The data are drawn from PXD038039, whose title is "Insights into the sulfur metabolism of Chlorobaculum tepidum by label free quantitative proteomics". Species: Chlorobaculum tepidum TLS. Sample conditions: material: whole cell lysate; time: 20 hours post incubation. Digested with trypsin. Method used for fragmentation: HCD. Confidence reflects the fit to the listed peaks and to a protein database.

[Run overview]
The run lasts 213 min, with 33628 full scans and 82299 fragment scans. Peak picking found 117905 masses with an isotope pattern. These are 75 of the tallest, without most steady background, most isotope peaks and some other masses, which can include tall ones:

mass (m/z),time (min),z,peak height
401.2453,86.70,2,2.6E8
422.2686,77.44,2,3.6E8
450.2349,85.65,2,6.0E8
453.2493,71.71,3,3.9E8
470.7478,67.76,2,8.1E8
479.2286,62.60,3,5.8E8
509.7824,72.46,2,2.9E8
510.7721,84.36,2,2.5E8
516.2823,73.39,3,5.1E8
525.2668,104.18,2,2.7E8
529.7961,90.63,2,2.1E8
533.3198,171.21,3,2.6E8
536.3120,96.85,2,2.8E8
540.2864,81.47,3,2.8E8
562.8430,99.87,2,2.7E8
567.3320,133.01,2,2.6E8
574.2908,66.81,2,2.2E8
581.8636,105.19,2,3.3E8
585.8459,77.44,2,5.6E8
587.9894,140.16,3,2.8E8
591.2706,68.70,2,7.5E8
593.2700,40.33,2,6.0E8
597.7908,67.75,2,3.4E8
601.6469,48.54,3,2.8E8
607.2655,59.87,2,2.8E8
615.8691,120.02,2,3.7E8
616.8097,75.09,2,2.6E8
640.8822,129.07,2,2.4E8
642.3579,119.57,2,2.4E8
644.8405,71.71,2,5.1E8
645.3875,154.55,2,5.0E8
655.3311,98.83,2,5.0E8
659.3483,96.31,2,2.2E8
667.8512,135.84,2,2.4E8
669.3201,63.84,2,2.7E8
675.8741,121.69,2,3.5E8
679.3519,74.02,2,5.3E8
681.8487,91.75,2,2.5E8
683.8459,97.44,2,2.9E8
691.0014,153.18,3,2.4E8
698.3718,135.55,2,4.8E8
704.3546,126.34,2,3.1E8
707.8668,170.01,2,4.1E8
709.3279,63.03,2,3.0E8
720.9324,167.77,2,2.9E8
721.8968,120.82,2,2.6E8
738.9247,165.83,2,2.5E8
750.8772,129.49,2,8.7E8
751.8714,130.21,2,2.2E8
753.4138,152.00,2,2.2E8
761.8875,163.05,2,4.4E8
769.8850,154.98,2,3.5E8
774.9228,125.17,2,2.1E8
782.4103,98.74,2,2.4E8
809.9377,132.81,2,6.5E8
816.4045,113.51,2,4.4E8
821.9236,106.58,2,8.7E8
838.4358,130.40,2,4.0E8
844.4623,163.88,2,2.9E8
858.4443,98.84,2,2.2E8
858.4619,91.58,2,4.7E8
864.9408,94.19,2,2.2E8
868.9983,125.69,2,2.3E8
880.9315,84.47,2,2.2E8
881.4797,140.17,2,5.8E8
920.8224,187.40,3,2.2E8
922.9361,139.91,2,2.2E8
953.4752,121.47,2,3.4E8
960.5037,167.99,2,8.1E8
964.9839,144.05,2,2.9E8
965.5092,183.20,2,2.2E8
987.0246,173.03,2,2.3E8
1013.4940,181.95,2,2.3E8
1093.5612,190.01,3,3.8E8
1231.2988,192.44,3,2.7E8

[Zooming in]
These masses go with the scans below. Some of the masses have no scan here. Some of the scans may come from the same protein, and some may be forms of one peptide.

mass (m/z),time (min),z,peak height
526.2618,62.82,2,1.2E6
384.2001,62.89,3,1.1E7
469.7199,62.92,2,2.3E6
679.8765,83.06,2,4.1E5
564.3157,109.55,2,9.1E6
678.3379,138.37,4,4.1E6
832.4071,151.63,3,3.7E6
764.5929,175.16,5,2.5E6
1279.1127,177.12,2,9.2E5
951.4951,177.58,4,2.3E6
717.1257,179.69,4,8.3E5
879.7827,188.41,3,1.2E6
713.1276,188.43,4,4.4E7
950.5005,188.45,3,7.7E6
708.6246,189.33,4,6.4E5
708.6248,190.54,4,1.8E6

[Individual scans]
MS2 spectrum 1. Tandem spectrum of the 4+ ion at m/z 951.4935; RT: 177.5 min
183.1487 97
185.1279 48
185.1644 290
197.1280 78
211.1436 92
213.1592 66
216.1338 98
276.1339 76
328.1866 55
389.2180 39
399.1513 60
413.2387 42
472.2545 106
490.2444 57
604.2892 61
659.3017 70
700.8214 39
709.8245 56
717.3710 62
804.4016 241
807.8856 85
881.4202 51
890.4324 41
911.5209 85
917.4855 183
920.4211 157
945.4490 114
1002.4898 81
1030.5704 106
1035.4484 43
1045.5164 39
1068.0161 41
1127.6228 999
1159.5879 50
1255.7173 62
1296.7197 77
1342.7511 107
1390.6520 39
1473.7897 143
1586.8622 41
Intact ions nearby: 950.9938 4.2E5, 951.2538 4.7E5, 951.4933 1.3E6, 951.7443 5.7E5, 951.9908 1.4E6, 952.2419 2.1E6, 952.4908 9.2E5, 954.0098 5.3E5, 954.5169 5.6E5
Ion assignments: 490.2444 -> y(4), 604.2892 -> y(5), 717.3710 -> y(6), 804.4016 -> y(7), 917.4855 -> y(8), 1030.5704 -> y(9), 1127.6228 -> y(10), 1255.7173 -> y(11), 1342.7511 -> y(12), 1473.7897 -> y(13), 1586.8622 -> y(14), 213.1592 -> b(2), 328.1866 -> b(3), 185.1644 -> a(2), 183.1487 -> int(PI-CO), 197.1280 -> int(PV), 211.1436 -> int(PI), 216.1338 -> int(SK), 276.1339 -> int(FQ), 389.2180 -> int(FQI), 399.1513 -> int(DPGE), 472.2545 -> int(PVFQ)
What it could be:
- VIDPGEDLHRDPWNTPVFQIMSKPIISINPSMR, 90%
From: CBS domain protein (CT2044, Q8KAV7)

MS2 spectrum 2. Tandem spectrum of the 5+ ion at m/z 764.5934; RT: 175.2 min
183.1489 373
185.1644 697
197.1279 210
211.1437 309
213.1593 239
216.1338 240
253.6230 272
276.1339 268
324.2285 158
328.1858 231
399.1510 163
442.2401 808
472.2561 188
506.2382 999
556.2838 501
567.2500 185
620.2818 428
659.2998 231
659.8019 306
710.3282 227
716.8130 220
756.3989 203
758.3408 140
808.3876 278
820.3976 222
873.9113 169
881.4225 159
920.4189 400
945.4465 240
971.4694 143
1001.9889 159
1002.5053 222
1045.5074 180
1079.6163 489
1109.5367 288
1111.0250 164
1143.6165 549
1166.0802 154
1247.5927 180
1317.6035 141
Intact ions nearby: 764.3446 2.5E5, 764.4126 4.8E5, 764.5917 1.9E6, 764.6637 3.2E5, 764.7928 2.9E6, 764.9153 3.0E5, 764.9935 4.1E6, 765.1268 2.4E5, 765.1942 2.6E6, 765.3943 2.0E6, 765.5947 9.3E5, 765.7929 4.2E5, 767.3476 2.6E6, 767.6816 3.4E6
Against scan 1, the neutral mass is about 15.99 Da heavier. Shared peaks include scan 1's b(2) and b(3). Moved by the same mass: scan 1's y(4) to 506.2382, y(5) to 620.2818, y(7) to 820.3976, y(10) to 1143.6165.
Ion assignments: 506.2382 -> y(4), 253.6230 -> y(4)^2+, 620.2818 -> y(5), 820.3976 -> y(7), 1143.6165 -> y(10), 213.1593 -> b(2), 328.1858 -> b(3), 1247.5927 -> b(11), 971.4694 -> b(17)^2+, 442.2401 -> y(4)-CH4SO, 556.2838 -> y(5)-CH4SO, 756.3989 -> y(7)-CH4SO, 1079.6163 -> y(10)-CH4SO, 185.1644 -> a(2), 324.2285 -> int(PII), 399.1510 -> int(DPGE), 472.2561 -> int(PVFQ)
What it could be:
- VIDPGEDLHRDPWNTPVFQIMSKPIISINPSM[Oxidation]R, 90%
From: CBS domain protein (CT2044, Q8KAV7)

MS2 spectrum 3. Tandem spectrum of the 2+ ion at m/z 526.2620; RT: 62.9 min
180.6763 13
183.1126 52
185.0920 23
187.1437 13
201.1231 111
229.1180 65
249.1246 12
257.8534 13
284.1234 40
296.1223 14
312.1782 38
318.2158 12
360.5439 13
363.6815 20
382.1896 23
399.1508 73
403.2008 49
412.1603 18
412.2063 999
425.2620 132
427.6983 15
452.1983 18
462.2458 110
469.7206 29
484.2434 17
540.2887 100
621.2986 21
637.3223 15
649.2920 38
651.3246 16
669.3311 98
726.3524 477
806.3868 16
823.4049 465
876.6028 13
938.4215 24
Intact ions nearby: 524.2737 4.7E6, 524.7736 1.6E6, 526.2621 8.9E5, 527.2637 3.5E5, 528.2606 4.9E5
Ion assignments: 312.1782 -> y(2), 425.2620 -> y(3), 540.2887 -> y(4), 669.3311 -> y(5), 726.3524 -> y(6), 363.6815 -> y(6)^2+, 823.4049 -> y(7), 412.2063 -> y(7)^2+, 469.7206 -> y(8)^2+, 229.1180 -> b(2), 651.3246 -> y(5)-H2O, 403.2008 -> y(7)-H2O^2+, 201.1231 -> a(2), 284.1234 -> int(PGE), 399.1508 -> int(DPGE), 649.2920 -> int(PGEDLH)
What it could be:
- IDPGEDLHR, 99%
From: CBS domain protein (CT2044, Q8KAV7)

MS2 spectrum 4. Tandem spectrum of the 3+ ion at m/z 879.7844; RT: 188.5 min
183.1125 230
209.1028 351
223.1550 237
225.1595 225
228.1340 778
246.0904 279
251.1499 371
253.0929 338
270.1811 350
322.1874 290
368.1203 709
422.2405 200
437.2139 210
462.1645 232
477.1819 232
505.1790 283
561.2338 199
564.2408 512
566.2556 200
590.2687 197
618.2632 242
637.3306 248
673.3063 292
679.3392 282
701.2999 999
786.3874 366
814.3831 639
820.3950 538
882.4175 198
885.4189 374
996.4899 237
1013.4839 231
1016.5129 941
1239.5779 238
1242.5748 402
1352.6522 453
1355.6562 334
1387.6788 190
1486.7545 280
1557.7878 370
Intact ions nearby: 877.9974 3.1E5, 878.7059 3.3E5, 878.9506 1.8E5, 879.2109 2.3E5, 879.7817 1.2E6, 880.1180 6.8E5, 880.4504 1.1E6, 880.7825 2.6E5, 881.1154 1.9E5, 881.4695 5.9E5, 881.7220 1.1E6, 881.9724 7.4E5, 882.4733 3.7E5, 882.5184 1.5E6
Ion assignments: 820.3950 -> y(7), 1016.5129 -> y(9), 1387.6788 -> y(12), 1486.7545 -> y(13), 1557.7878 -> y(14), 270.1811 -> b(3)
What it could be:
- GVLNMTDVLHAVEELPVHDDHIAL, 90%
From: CBS domain protein (CT2044, Q8KAV7)

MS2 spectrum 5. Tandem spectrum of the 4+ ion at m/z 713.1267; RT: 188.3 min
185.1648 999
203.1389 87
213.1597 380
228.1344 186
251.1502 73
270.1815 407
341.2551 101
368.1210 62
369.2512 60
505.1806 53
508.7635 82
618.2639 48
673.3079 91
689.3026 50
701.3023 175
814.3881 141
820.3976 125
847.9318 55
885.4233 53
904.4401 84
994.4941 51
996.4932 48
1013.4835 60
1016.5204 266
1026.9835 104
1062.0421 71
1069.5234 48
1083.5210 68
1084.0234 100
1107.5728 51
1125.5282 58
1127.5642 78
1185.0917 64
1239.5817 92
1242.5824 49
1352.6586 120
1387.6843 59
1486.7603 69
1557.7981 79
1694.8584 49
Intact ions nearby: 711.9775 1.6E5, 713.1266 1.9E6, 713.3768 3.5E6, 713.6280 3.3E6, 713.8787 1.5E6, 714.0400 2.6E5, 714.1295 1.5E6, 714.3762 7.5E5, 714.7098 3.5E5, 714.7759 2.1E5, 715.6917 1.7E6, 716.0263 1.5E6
Relative to scan 4, this peptide measures about 212.15 Da heavier. The two peak together, so the shorter may have broken off the longer in the ion source. Shared peaks include scan 4's y(7), y(9), y(12), y(13) and y(14).
Ion assignments: 203.1389 -> y(2), 820.3976 -> y(7), 1016.5204 -> y(9), 508.7635 -> y(9)^2+, 1387.6843 -> y(12), 1486.7603 -> y(13), 1557.7981 -> y(14), 1694.8584 -> y(15), 847.9318 -> y(15)^2+, 1062.0421 -> y(19)^2+, 1127.5642 -> y(20)^2+, 213.1597 -> b(2), 270.1815 -> b(3), 369.2512 -> b(4), 185.1648 -> a(2), 341.2551 -> a(4), 228.1344 -> int(LN), 251.1502 -> int(LH), 368.1210 -> int(HDD), 505.1806 -> int(HDDH), 701.3023 -> int(PVHDDH)
What it could be:
- VIGVLNMTDVLHAVEELPVHDDHIAL, 90%
From: CBS domain protein (CT2044, Q8KAV7)

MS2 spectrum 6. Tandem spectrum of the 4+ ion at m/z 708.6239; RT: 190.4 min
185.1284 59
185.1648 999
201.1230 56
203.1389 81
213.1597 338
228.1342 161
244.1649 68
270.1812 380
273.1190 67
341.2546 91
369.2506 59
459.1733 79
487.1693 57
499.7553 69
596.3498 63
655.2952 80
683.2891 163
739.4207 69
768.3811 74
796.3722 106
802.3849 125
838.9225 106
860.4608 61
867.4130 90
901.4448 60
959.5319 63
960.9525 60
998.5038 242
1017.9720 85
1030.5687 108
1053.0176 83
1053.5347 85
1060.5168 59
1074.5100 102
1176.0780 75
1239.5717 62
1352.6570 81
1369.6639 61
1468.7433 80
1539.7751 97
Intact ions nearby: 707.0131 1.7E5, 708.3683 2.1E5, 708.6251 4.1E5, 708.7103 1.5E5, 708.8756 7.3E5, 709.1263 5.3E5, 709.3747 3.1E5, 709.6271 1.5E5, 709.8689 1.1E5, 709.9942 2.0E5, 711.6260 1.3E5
Ion assignments: 203.1389 -> y(2), 802.3849 -> y(7), 901.4448 -> y(8), 998.5038 -> y(9), 499.7553 -> y(9)^2+, 1369.6639 -> y(12), 1468.7433 -> y(13), 1539.7751 -> y(14), 838.9225 -> y(15)^2+, 213.1597 -> b(2), 270.1812 -> b(3), 369.2506 -> b(4), 185.1284 -> y(2)-H2O, 185.1648 -> a(2), 341.2546 -> a(4), 228.1342 -> int(LN), 487.1693 -> int(HD[Dehydrated]DH), 683.2891 -> int(PVHD[Dehydrated]DH)
What it could be:
- VIGVLNMTDVLHAVEELPVHD[Dehydrated]DHIAL, 20%
- VIGVLNMTDVLHAVEELPVHDD[Dehydrated]HIAL, 20%
From: CBS domain protein (CT2044, Q8KAV7), if the peptide is right

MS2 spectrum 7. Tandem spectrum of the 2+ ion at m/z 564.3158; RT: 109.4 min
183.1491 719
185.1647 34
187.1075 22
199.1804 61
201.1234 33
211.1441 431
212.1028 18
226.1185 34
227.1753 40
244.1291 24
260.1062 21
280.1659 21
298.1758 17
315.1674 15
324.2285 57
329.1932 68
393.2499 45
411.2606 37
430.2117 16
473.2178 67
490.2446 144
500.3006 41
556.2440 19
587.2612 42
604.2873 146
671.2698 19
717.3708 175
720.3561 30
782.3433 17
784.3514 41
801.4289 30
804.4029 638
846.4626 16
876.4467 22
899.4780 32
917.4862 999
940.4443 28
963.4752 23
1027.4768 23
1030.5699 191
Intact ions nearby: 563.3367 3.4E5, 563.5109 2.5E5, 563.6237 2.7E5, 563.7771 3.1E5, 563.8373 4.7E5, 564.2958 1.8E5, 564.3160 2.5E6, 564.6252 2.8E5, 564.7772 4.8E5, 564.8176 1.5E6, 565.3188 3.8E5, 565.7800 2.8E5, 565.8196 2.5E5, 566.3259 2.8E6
Compared with scan 1, the neutral mass is about 2675.33 Da lighter. Shared peaks include that scan's y(4), y(5), y(6), y(7), y(8) and y(9).
Ion assignments: 490.2446 -> y(4), 604.2873 -> y(5), 717.3708 -> y(6), 804.4029 -> y(7), 917.4862 -> y(8), 1030.5699 -> y(9), 211.1441 -> b(2), 324.2285 -> b(3), 411.2606 -> b(4), 473.2178 -> y(4)-NH3, 587.2612 -> y(5)-NH3, 899.4780 -> y(8)-H2O, 393.2499 -> b(4)-H2O, 183.1491 -> a(2), 199.1804 -> int(II-CO), 201.1234 -> int(IS), 212.1028 -> int(NP), 227.1753 -> int(II), 315.1674 -> int(SIN)
What it could be:
- PIISINPSMR, 99%
From: CBS domain protein (CT2044, Q8KAV7)

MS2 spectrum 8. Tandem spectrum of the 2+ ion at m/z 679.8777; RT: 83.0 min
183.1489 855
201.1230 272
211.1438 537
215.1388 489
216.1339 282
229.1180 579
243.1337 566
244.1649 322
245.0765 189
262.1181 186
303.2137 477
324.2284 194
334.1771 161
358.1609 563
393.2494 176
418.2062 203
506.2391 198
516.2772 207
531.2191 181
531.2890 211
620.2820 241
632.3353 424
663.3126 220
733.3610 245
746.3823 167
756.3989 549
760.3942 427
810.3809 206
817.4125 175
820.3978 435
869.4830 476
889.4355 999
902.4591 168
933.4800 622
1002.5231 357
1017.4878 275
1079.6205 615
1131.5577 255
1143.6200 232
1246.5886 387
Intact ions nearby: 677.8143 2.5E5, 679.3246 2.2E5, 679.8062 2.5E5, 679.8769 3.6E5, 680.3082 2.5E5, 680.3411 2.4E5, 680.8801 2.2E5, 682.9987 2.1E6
Compared with scan 2, this peptide measures about 2460.19 Da lighter. The peaks in common include that scan's y(4), y(5), y(7) and y(10).
Ion assignments: 506.2391 -> y(4), 620.2820 -> y(5), 733.3610 -> y(6), 820.3978 -> y(7), 933.4800 -> y(8), 1143.6200 -> y(10), 216.1339 -> b(2), 756.3989 -> y(7)-CH4SO, 869.4830 -> y(8)-CH4SO, 1079.6205 -> y(10)-CH4SO
What it could be:
- SKPIISINPSM[Oxidation]R, 98%
From: CBS domain protein (CT2044, Q8KAV7)

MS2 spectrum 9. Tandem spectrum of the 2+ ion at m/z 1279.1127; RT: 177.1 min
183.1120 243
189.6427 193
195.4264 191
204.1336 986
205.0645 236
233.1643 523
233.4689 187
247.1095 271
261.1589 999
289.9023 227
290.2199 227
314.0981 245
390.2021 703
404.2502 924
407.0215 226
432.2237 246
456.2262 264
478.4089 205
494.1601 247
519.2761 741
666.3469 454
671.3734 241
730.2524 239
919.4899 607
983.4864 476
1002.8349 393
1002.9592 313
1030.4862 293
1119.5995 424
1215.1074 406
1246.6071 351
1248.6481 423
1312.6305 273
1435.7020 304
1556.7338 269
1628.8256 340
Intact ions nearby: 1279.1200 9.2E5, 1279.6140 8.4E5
Ion assignments: -
What it could be: no reliable match

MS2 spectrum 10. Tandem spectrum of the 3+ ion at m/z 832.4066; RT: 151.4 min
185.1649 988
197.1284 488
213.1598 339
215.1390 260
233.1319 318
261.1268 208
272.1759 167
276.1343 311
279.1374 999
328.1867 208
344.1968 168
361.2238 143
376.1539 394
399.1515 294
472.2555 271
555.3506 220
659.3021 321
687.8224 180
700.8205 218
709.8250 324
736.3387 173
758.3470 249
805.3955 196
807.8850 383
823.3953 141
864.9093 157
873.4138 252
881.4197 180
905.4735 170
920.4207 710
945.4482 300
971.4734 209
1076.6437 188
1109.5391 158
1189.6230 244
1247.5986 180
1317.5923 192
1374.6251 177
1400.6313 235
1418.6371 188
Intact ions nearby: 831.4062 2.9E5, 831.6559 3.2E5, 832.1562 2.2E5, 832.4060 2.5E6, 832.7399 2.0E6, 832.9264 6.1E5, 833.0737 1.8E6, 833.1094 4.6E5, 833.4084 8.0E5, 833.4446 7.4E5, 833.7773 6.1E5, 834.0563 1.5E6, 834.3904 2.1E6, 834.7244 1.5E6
Relative to scan 2, this peptide measures about 1323.73 Da lighter. The peaks in common include scan 2's b(2), b(3), b(11) and b(17)^2+.
Ion assignments: 279.1374 -> y(2), 213.1598 -> b(2), 328.1867 -> b(3), 1247.5986 -> b(11), 873.4138 -> b(15)^2+, 971.4734 -> b(17)^2+, 215.1390 -> y(2)-CH4SO, 261.1268 -> y(2)-H2O, 864.9093 -> b(15)-NH3^2+, 185.1649 -> a(2), 344.1968 -> int(PVF), 399.1515 -> int(DPGE), 472.2555 -> int(PVFQ)
What it could be:
- VIDPGEDLHRDPWNTPVFQIM[Oxidation], 85%
From: CBS domain protein (CT2044, Q8KAV7)

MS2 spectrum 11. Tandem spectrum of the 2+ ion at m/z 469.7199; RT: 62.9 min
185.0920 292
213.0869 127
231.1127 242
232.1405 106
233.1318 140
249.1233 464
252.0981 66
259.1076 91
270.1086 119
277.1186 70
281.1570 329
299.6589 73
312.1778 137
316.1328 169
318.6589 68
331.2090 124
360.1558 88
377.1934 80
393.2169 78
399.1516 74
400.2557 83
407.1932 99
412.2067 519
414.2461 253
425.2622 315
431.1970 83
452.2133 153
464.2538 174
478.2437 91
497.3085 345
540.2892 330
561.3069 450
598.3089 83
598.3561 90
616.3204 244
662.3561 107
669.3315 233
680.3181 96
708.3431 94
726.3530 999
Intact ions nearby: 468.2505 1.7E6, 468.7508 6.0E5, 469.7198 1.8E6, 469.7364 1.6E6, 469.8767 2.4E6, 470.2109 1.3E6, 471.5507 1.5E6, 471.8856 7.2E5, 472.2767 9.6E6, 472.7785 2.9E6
Relative to scan 3, this peptide measures about 113.08 Da lighter. Shared peaks include scan 3's y(2), y(3), y(4), y(5), y(6) and y(7)^2+.
Ion assignments: 312.1778 -> y(2), 425.2622 -> y(3), 540.2892 -> y(4), 669.3315 -> y(5), 726.3530 -> y(6), 412.2067 -> y(7)^2+, 213.0869 -> b(2), 270.1086 -> b(3), 399.1516 -> b(4), 708.3431 -> y(6)-H2O, 252.0981 -> b(3)-H2O, 185.0920 -> a(2)
What it could be:
- DPGEDLHR, 99%
From: CBS domain protein (CT2044, Q8KAV7)

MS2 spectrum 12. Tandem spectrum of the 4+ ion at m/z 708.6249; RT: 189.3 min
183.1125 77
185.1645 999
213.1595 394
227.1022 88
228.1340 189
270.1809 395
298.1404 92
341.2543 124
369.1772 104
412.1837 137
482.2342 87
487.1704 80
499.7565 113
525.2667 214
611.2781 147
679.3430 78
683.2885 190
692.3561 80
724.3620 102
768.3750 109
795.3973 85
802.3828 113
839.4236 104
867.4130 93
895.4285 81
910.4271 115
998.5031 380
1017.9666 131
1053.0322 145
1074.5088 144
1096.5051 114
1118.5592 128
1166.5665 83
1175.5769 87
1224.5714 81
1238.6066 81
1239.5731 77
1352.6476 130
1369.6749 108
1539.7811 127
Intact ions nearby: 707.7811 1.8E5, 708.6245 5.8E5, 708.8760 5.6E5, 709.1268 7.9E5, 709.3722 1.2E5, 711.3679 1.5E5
Ion assignments: 802.3828 -> y(7), 998.5031 -> y(9), 499.7565 -> y(9)^2+, 1369.6749 -> y(12), 1539.7811 -> y(14), 1053.0322 -> y(19)^2+, 1118.5592 -> y(20)^2+, 1175.5769 -> y(21)^2+, 213.1595 -> b(2), 270.1809 -> b(3), 839.4236 -> b(23)^3+, 1166.5665 -> y(21)-H2O^2+, 185.1645 -> a(2), 228.1340 -> int(LN), 487.1704 -> int(HDD[Dehydrated]H), 683.2885 -> int(PVHDD[Dehydrated]H)
What it could be:
- VIGVLNMTDVLHAVEELPVHDD[Dehydrated]HIAL, 20%
- VIGVLNMTDVLHAVEELPVHD[Dehydrated]DHIAL, 20%
From: CBS domain protein (CT2044, Q8KAV7), if the peptide is right

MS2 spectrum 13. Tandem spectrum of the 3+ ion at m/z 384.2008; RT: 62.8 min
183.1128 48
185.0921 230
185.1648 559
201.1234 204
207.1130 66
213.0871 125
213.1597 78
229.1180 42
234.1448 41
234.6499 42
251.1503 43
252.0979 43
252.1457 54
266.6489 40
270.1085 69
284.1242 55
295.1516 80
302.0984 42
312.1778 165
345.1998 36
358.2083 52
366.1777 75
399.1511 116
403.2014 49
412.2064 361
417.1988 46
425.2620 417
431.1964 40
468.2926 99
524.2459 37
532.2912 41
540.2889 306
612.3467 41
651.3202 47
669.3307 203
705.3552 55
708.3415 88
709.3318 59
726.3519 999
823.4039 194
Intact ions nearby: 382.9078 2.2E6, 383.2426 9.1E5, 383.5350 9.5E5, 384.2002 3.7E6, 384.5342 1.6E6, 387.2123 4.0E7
Compared with scan 3, this peptide measures about 99.07 Da heavier. The peaks in common include scan 3's y(2), y(3), y(4), y(5), y(6), y(7) and y(7)^2+.
Ion assignments: 312.1778 -> y(2), 425.2620 -> y(3), 540.2889 -> y(4), 669.3307 -> y(5), 726.3519 -> y(6), 823.4039 -> y(7), 412.2064 -> y(7)^2+, 213.1597 -> b(2), 295.1516 -> y(2)-NH3, 651.3202 -> y(5)-H2O, 708.3415 -> y(6)-H2O, 709.3318 -> y(6)-NH3, 403.2014 -> y(7)-H2O^2+, 185.1648 -> a(2), 185.0921 -> int(DP-CO), 201.1234 -> int(ID-CO), 213.0871 -> int(DP), 229.1180 -> int(ID), 251.1503 -> int(LH), 270.1085 -> int(DPG), 284.1242 -> int(PGE), 302.0984 -> int(GED), 366.1777 -> int(DLH), 399.1511 -> int(DPGE)
What it could be:
- VIDPGEDLHR, 99%
From: CBS domain protein (CT2044, Q8KAV7)

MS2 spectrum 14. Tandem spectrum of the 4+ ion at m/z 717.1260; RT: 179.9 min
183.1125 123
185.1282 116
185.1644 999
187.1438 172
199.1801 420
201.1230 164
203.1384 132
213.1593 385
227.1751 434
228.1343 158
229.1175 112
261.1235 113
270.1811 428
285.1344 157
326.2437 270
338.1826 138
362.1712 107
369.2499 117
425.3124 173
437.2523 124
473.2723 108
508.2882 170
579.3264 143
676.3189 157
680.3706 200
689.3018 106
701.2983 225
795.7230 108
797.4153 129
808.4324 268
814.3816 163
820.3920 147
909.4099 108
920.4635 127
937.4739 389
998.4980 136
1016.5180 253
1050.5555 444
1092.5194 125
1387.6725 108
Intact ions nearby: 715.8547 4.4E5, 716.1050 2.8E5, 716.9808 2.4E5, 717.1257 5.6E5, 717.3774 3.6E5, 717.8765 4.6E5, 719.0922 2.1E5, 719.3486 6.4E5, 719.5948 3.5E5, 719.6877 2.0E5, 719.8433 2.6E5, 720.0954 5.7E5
Relative to scan 5, the neutral mass is about 16.00 Da heavier. Recurring here: scan 5's b(2), b(3), b(4), y(2), y(7), y(9) and y(12).
Ion assignments: 203.1384 -> y(2), 820.3920 -> y(7), 1016.5180 -> y(9), 1387.6725 -> y(12), 213.1593 -> b(2), 270.1811 -> b(3), 369.2499 -> b(4), 185.1282 -> y(2)-H2O, 998.4980 -> y(9)-H2O, 185.1644 -> a(2), 701.2983 -> int(PVHDDH)
What it could be:
- VIGVLNM[Oxidation]TDVLHAVEELPVHDDHIAL, 90%
From: CBS domain protein (CT2044, Q8KAV7)

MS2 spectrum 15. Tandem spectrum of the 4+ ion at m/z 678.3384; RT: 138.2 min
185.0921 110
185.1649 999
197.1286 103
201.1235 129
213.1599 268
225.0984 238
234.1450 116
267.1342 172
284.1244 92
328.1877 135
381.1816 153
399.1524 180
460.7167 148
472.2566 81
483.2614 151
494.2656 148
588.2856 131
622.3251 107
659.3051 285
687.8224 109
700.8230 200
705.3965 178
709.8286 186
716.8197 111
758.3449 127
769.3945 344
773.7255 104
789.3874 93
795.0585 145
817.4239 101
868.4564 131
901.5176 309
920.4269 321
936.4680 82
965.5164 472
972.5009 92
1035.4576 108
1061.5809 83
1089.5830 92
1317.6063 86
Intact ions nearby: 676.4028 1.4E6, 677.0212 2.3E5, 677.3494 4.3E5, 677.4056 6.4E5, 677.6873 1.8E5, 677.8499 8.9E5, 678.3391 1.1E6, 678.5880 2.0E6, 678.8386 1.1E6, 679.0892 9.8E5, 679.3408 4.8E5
Relative to scan 10, this peptide measures about 215.13 Da heavier. Recurring here: scan 10's b(2) and b(3). Moved by the same mass: that scan's y(2) to 494.2656 (y(4) here).
Ion assignments: 234.1450 -> y(2), 381.1816 -> y(3), 494.2656 -> y(4), 622.3251 -> y(5), 769.3945 -> y(6), 868.4564 -> y(7), 965.5164 -> y(8), 483.2614 -> y(8)^2+, 936.4680 -> y(15)^2+, 795.0585 -> y(20)^3+, 213.1599 -> b(2), 328.1877 -> b(3), 705.3965 -> y(6)-CH4SO, 901.5176 -> y(8)-CH4SO, 185.1649 -> a(2), 197.1286 -> int(PV), 284.1244 -> int(PGE), 399.1524 -> int(DPGE), 472.2566 -> int(PVFQ)
What it could be:
- VIDPGEDLHRDPWNTPVFQIM[Oxidation]SK, 90%
From: CBS domain protein (CT2044, Q8KAV7)

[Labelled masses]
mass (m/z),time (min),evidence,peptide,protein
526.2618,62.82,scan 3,IDPGEDLHR,CBS domain protein (Q8KAV7)
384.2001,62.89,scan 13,VIDPGEDLHR,CBS domain protein (Q8KAV7)
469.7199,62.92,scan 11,DPGEDLHR,CBS domain protein (Q8KAV7)
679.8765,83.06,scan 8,SKPIISINPSM[Oxidation]R,CBS domain protein (Q8KAV7)
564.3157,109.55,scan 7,PIISINPSMR,CBS domain protein (Q8KAV7)
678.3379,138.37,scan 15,VIDPGEDLHRDPWNTPVFQIM[Oxidation]SK,CBS domain protein (Q8KAV7)
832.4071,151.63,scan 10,VIDPGEDLHRDPWNTPVFQIM[Oxidation],CBS domain protein (Q8KAV7)
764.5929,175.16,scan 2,VIDPGEDLHRDPWNTPVFQIMSKPIISINPSM[Oxidation]R,CBS domain protein (Q8KAV7)
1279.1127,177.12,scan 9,no label,-
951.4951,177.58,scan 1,VIDPGEDLHRDPWNTPVFQIMSKPIISINPSMR,CBS domain protein (Q8KAV7)
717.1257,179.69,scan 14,VIGVLNM[Oxidation]TDVLHAVEELPVHDDHIAL,CBS domain protein (Q8KAV7)
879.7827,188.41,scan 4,GVLNMTDVLHAVEELPVHDDHIAL,CBS domain protein (Q8KAV7)
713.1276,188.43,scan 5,VIGVLNMTDVLHAVEELPVHDDHIAL,CBS domain protein (Q8KAV7)
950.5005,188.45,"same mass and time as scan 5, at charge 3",VIGVLNMTDVLHAVEELPVHDDHIAL,CBS domain protein (Q8KAV7)
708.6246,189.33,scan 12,VIGVLNMTDVLHAVEELPVHDD[Dehydrated]HIAL (only a guess),"CBS domain protein (Q8KAV7), if the peptide is right"
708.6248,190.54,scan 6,VIGVLNMTDVLHAVEELPVHD[Dehydrated]DHIAL (only a guess),"CBS domain protein (Q8KAV7), if the peptide is right"

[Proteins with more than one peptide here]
- Scans 1, 2, 3, 4, 5, 7, 8, 10, 11, 13, 14 and 15: 10 peptides of CBS domain protein (CT2044, Q8KAV7). These scans cover residues 67-99 and 123-148 of its 148 residues. Scans 6 and 12 may belong here too.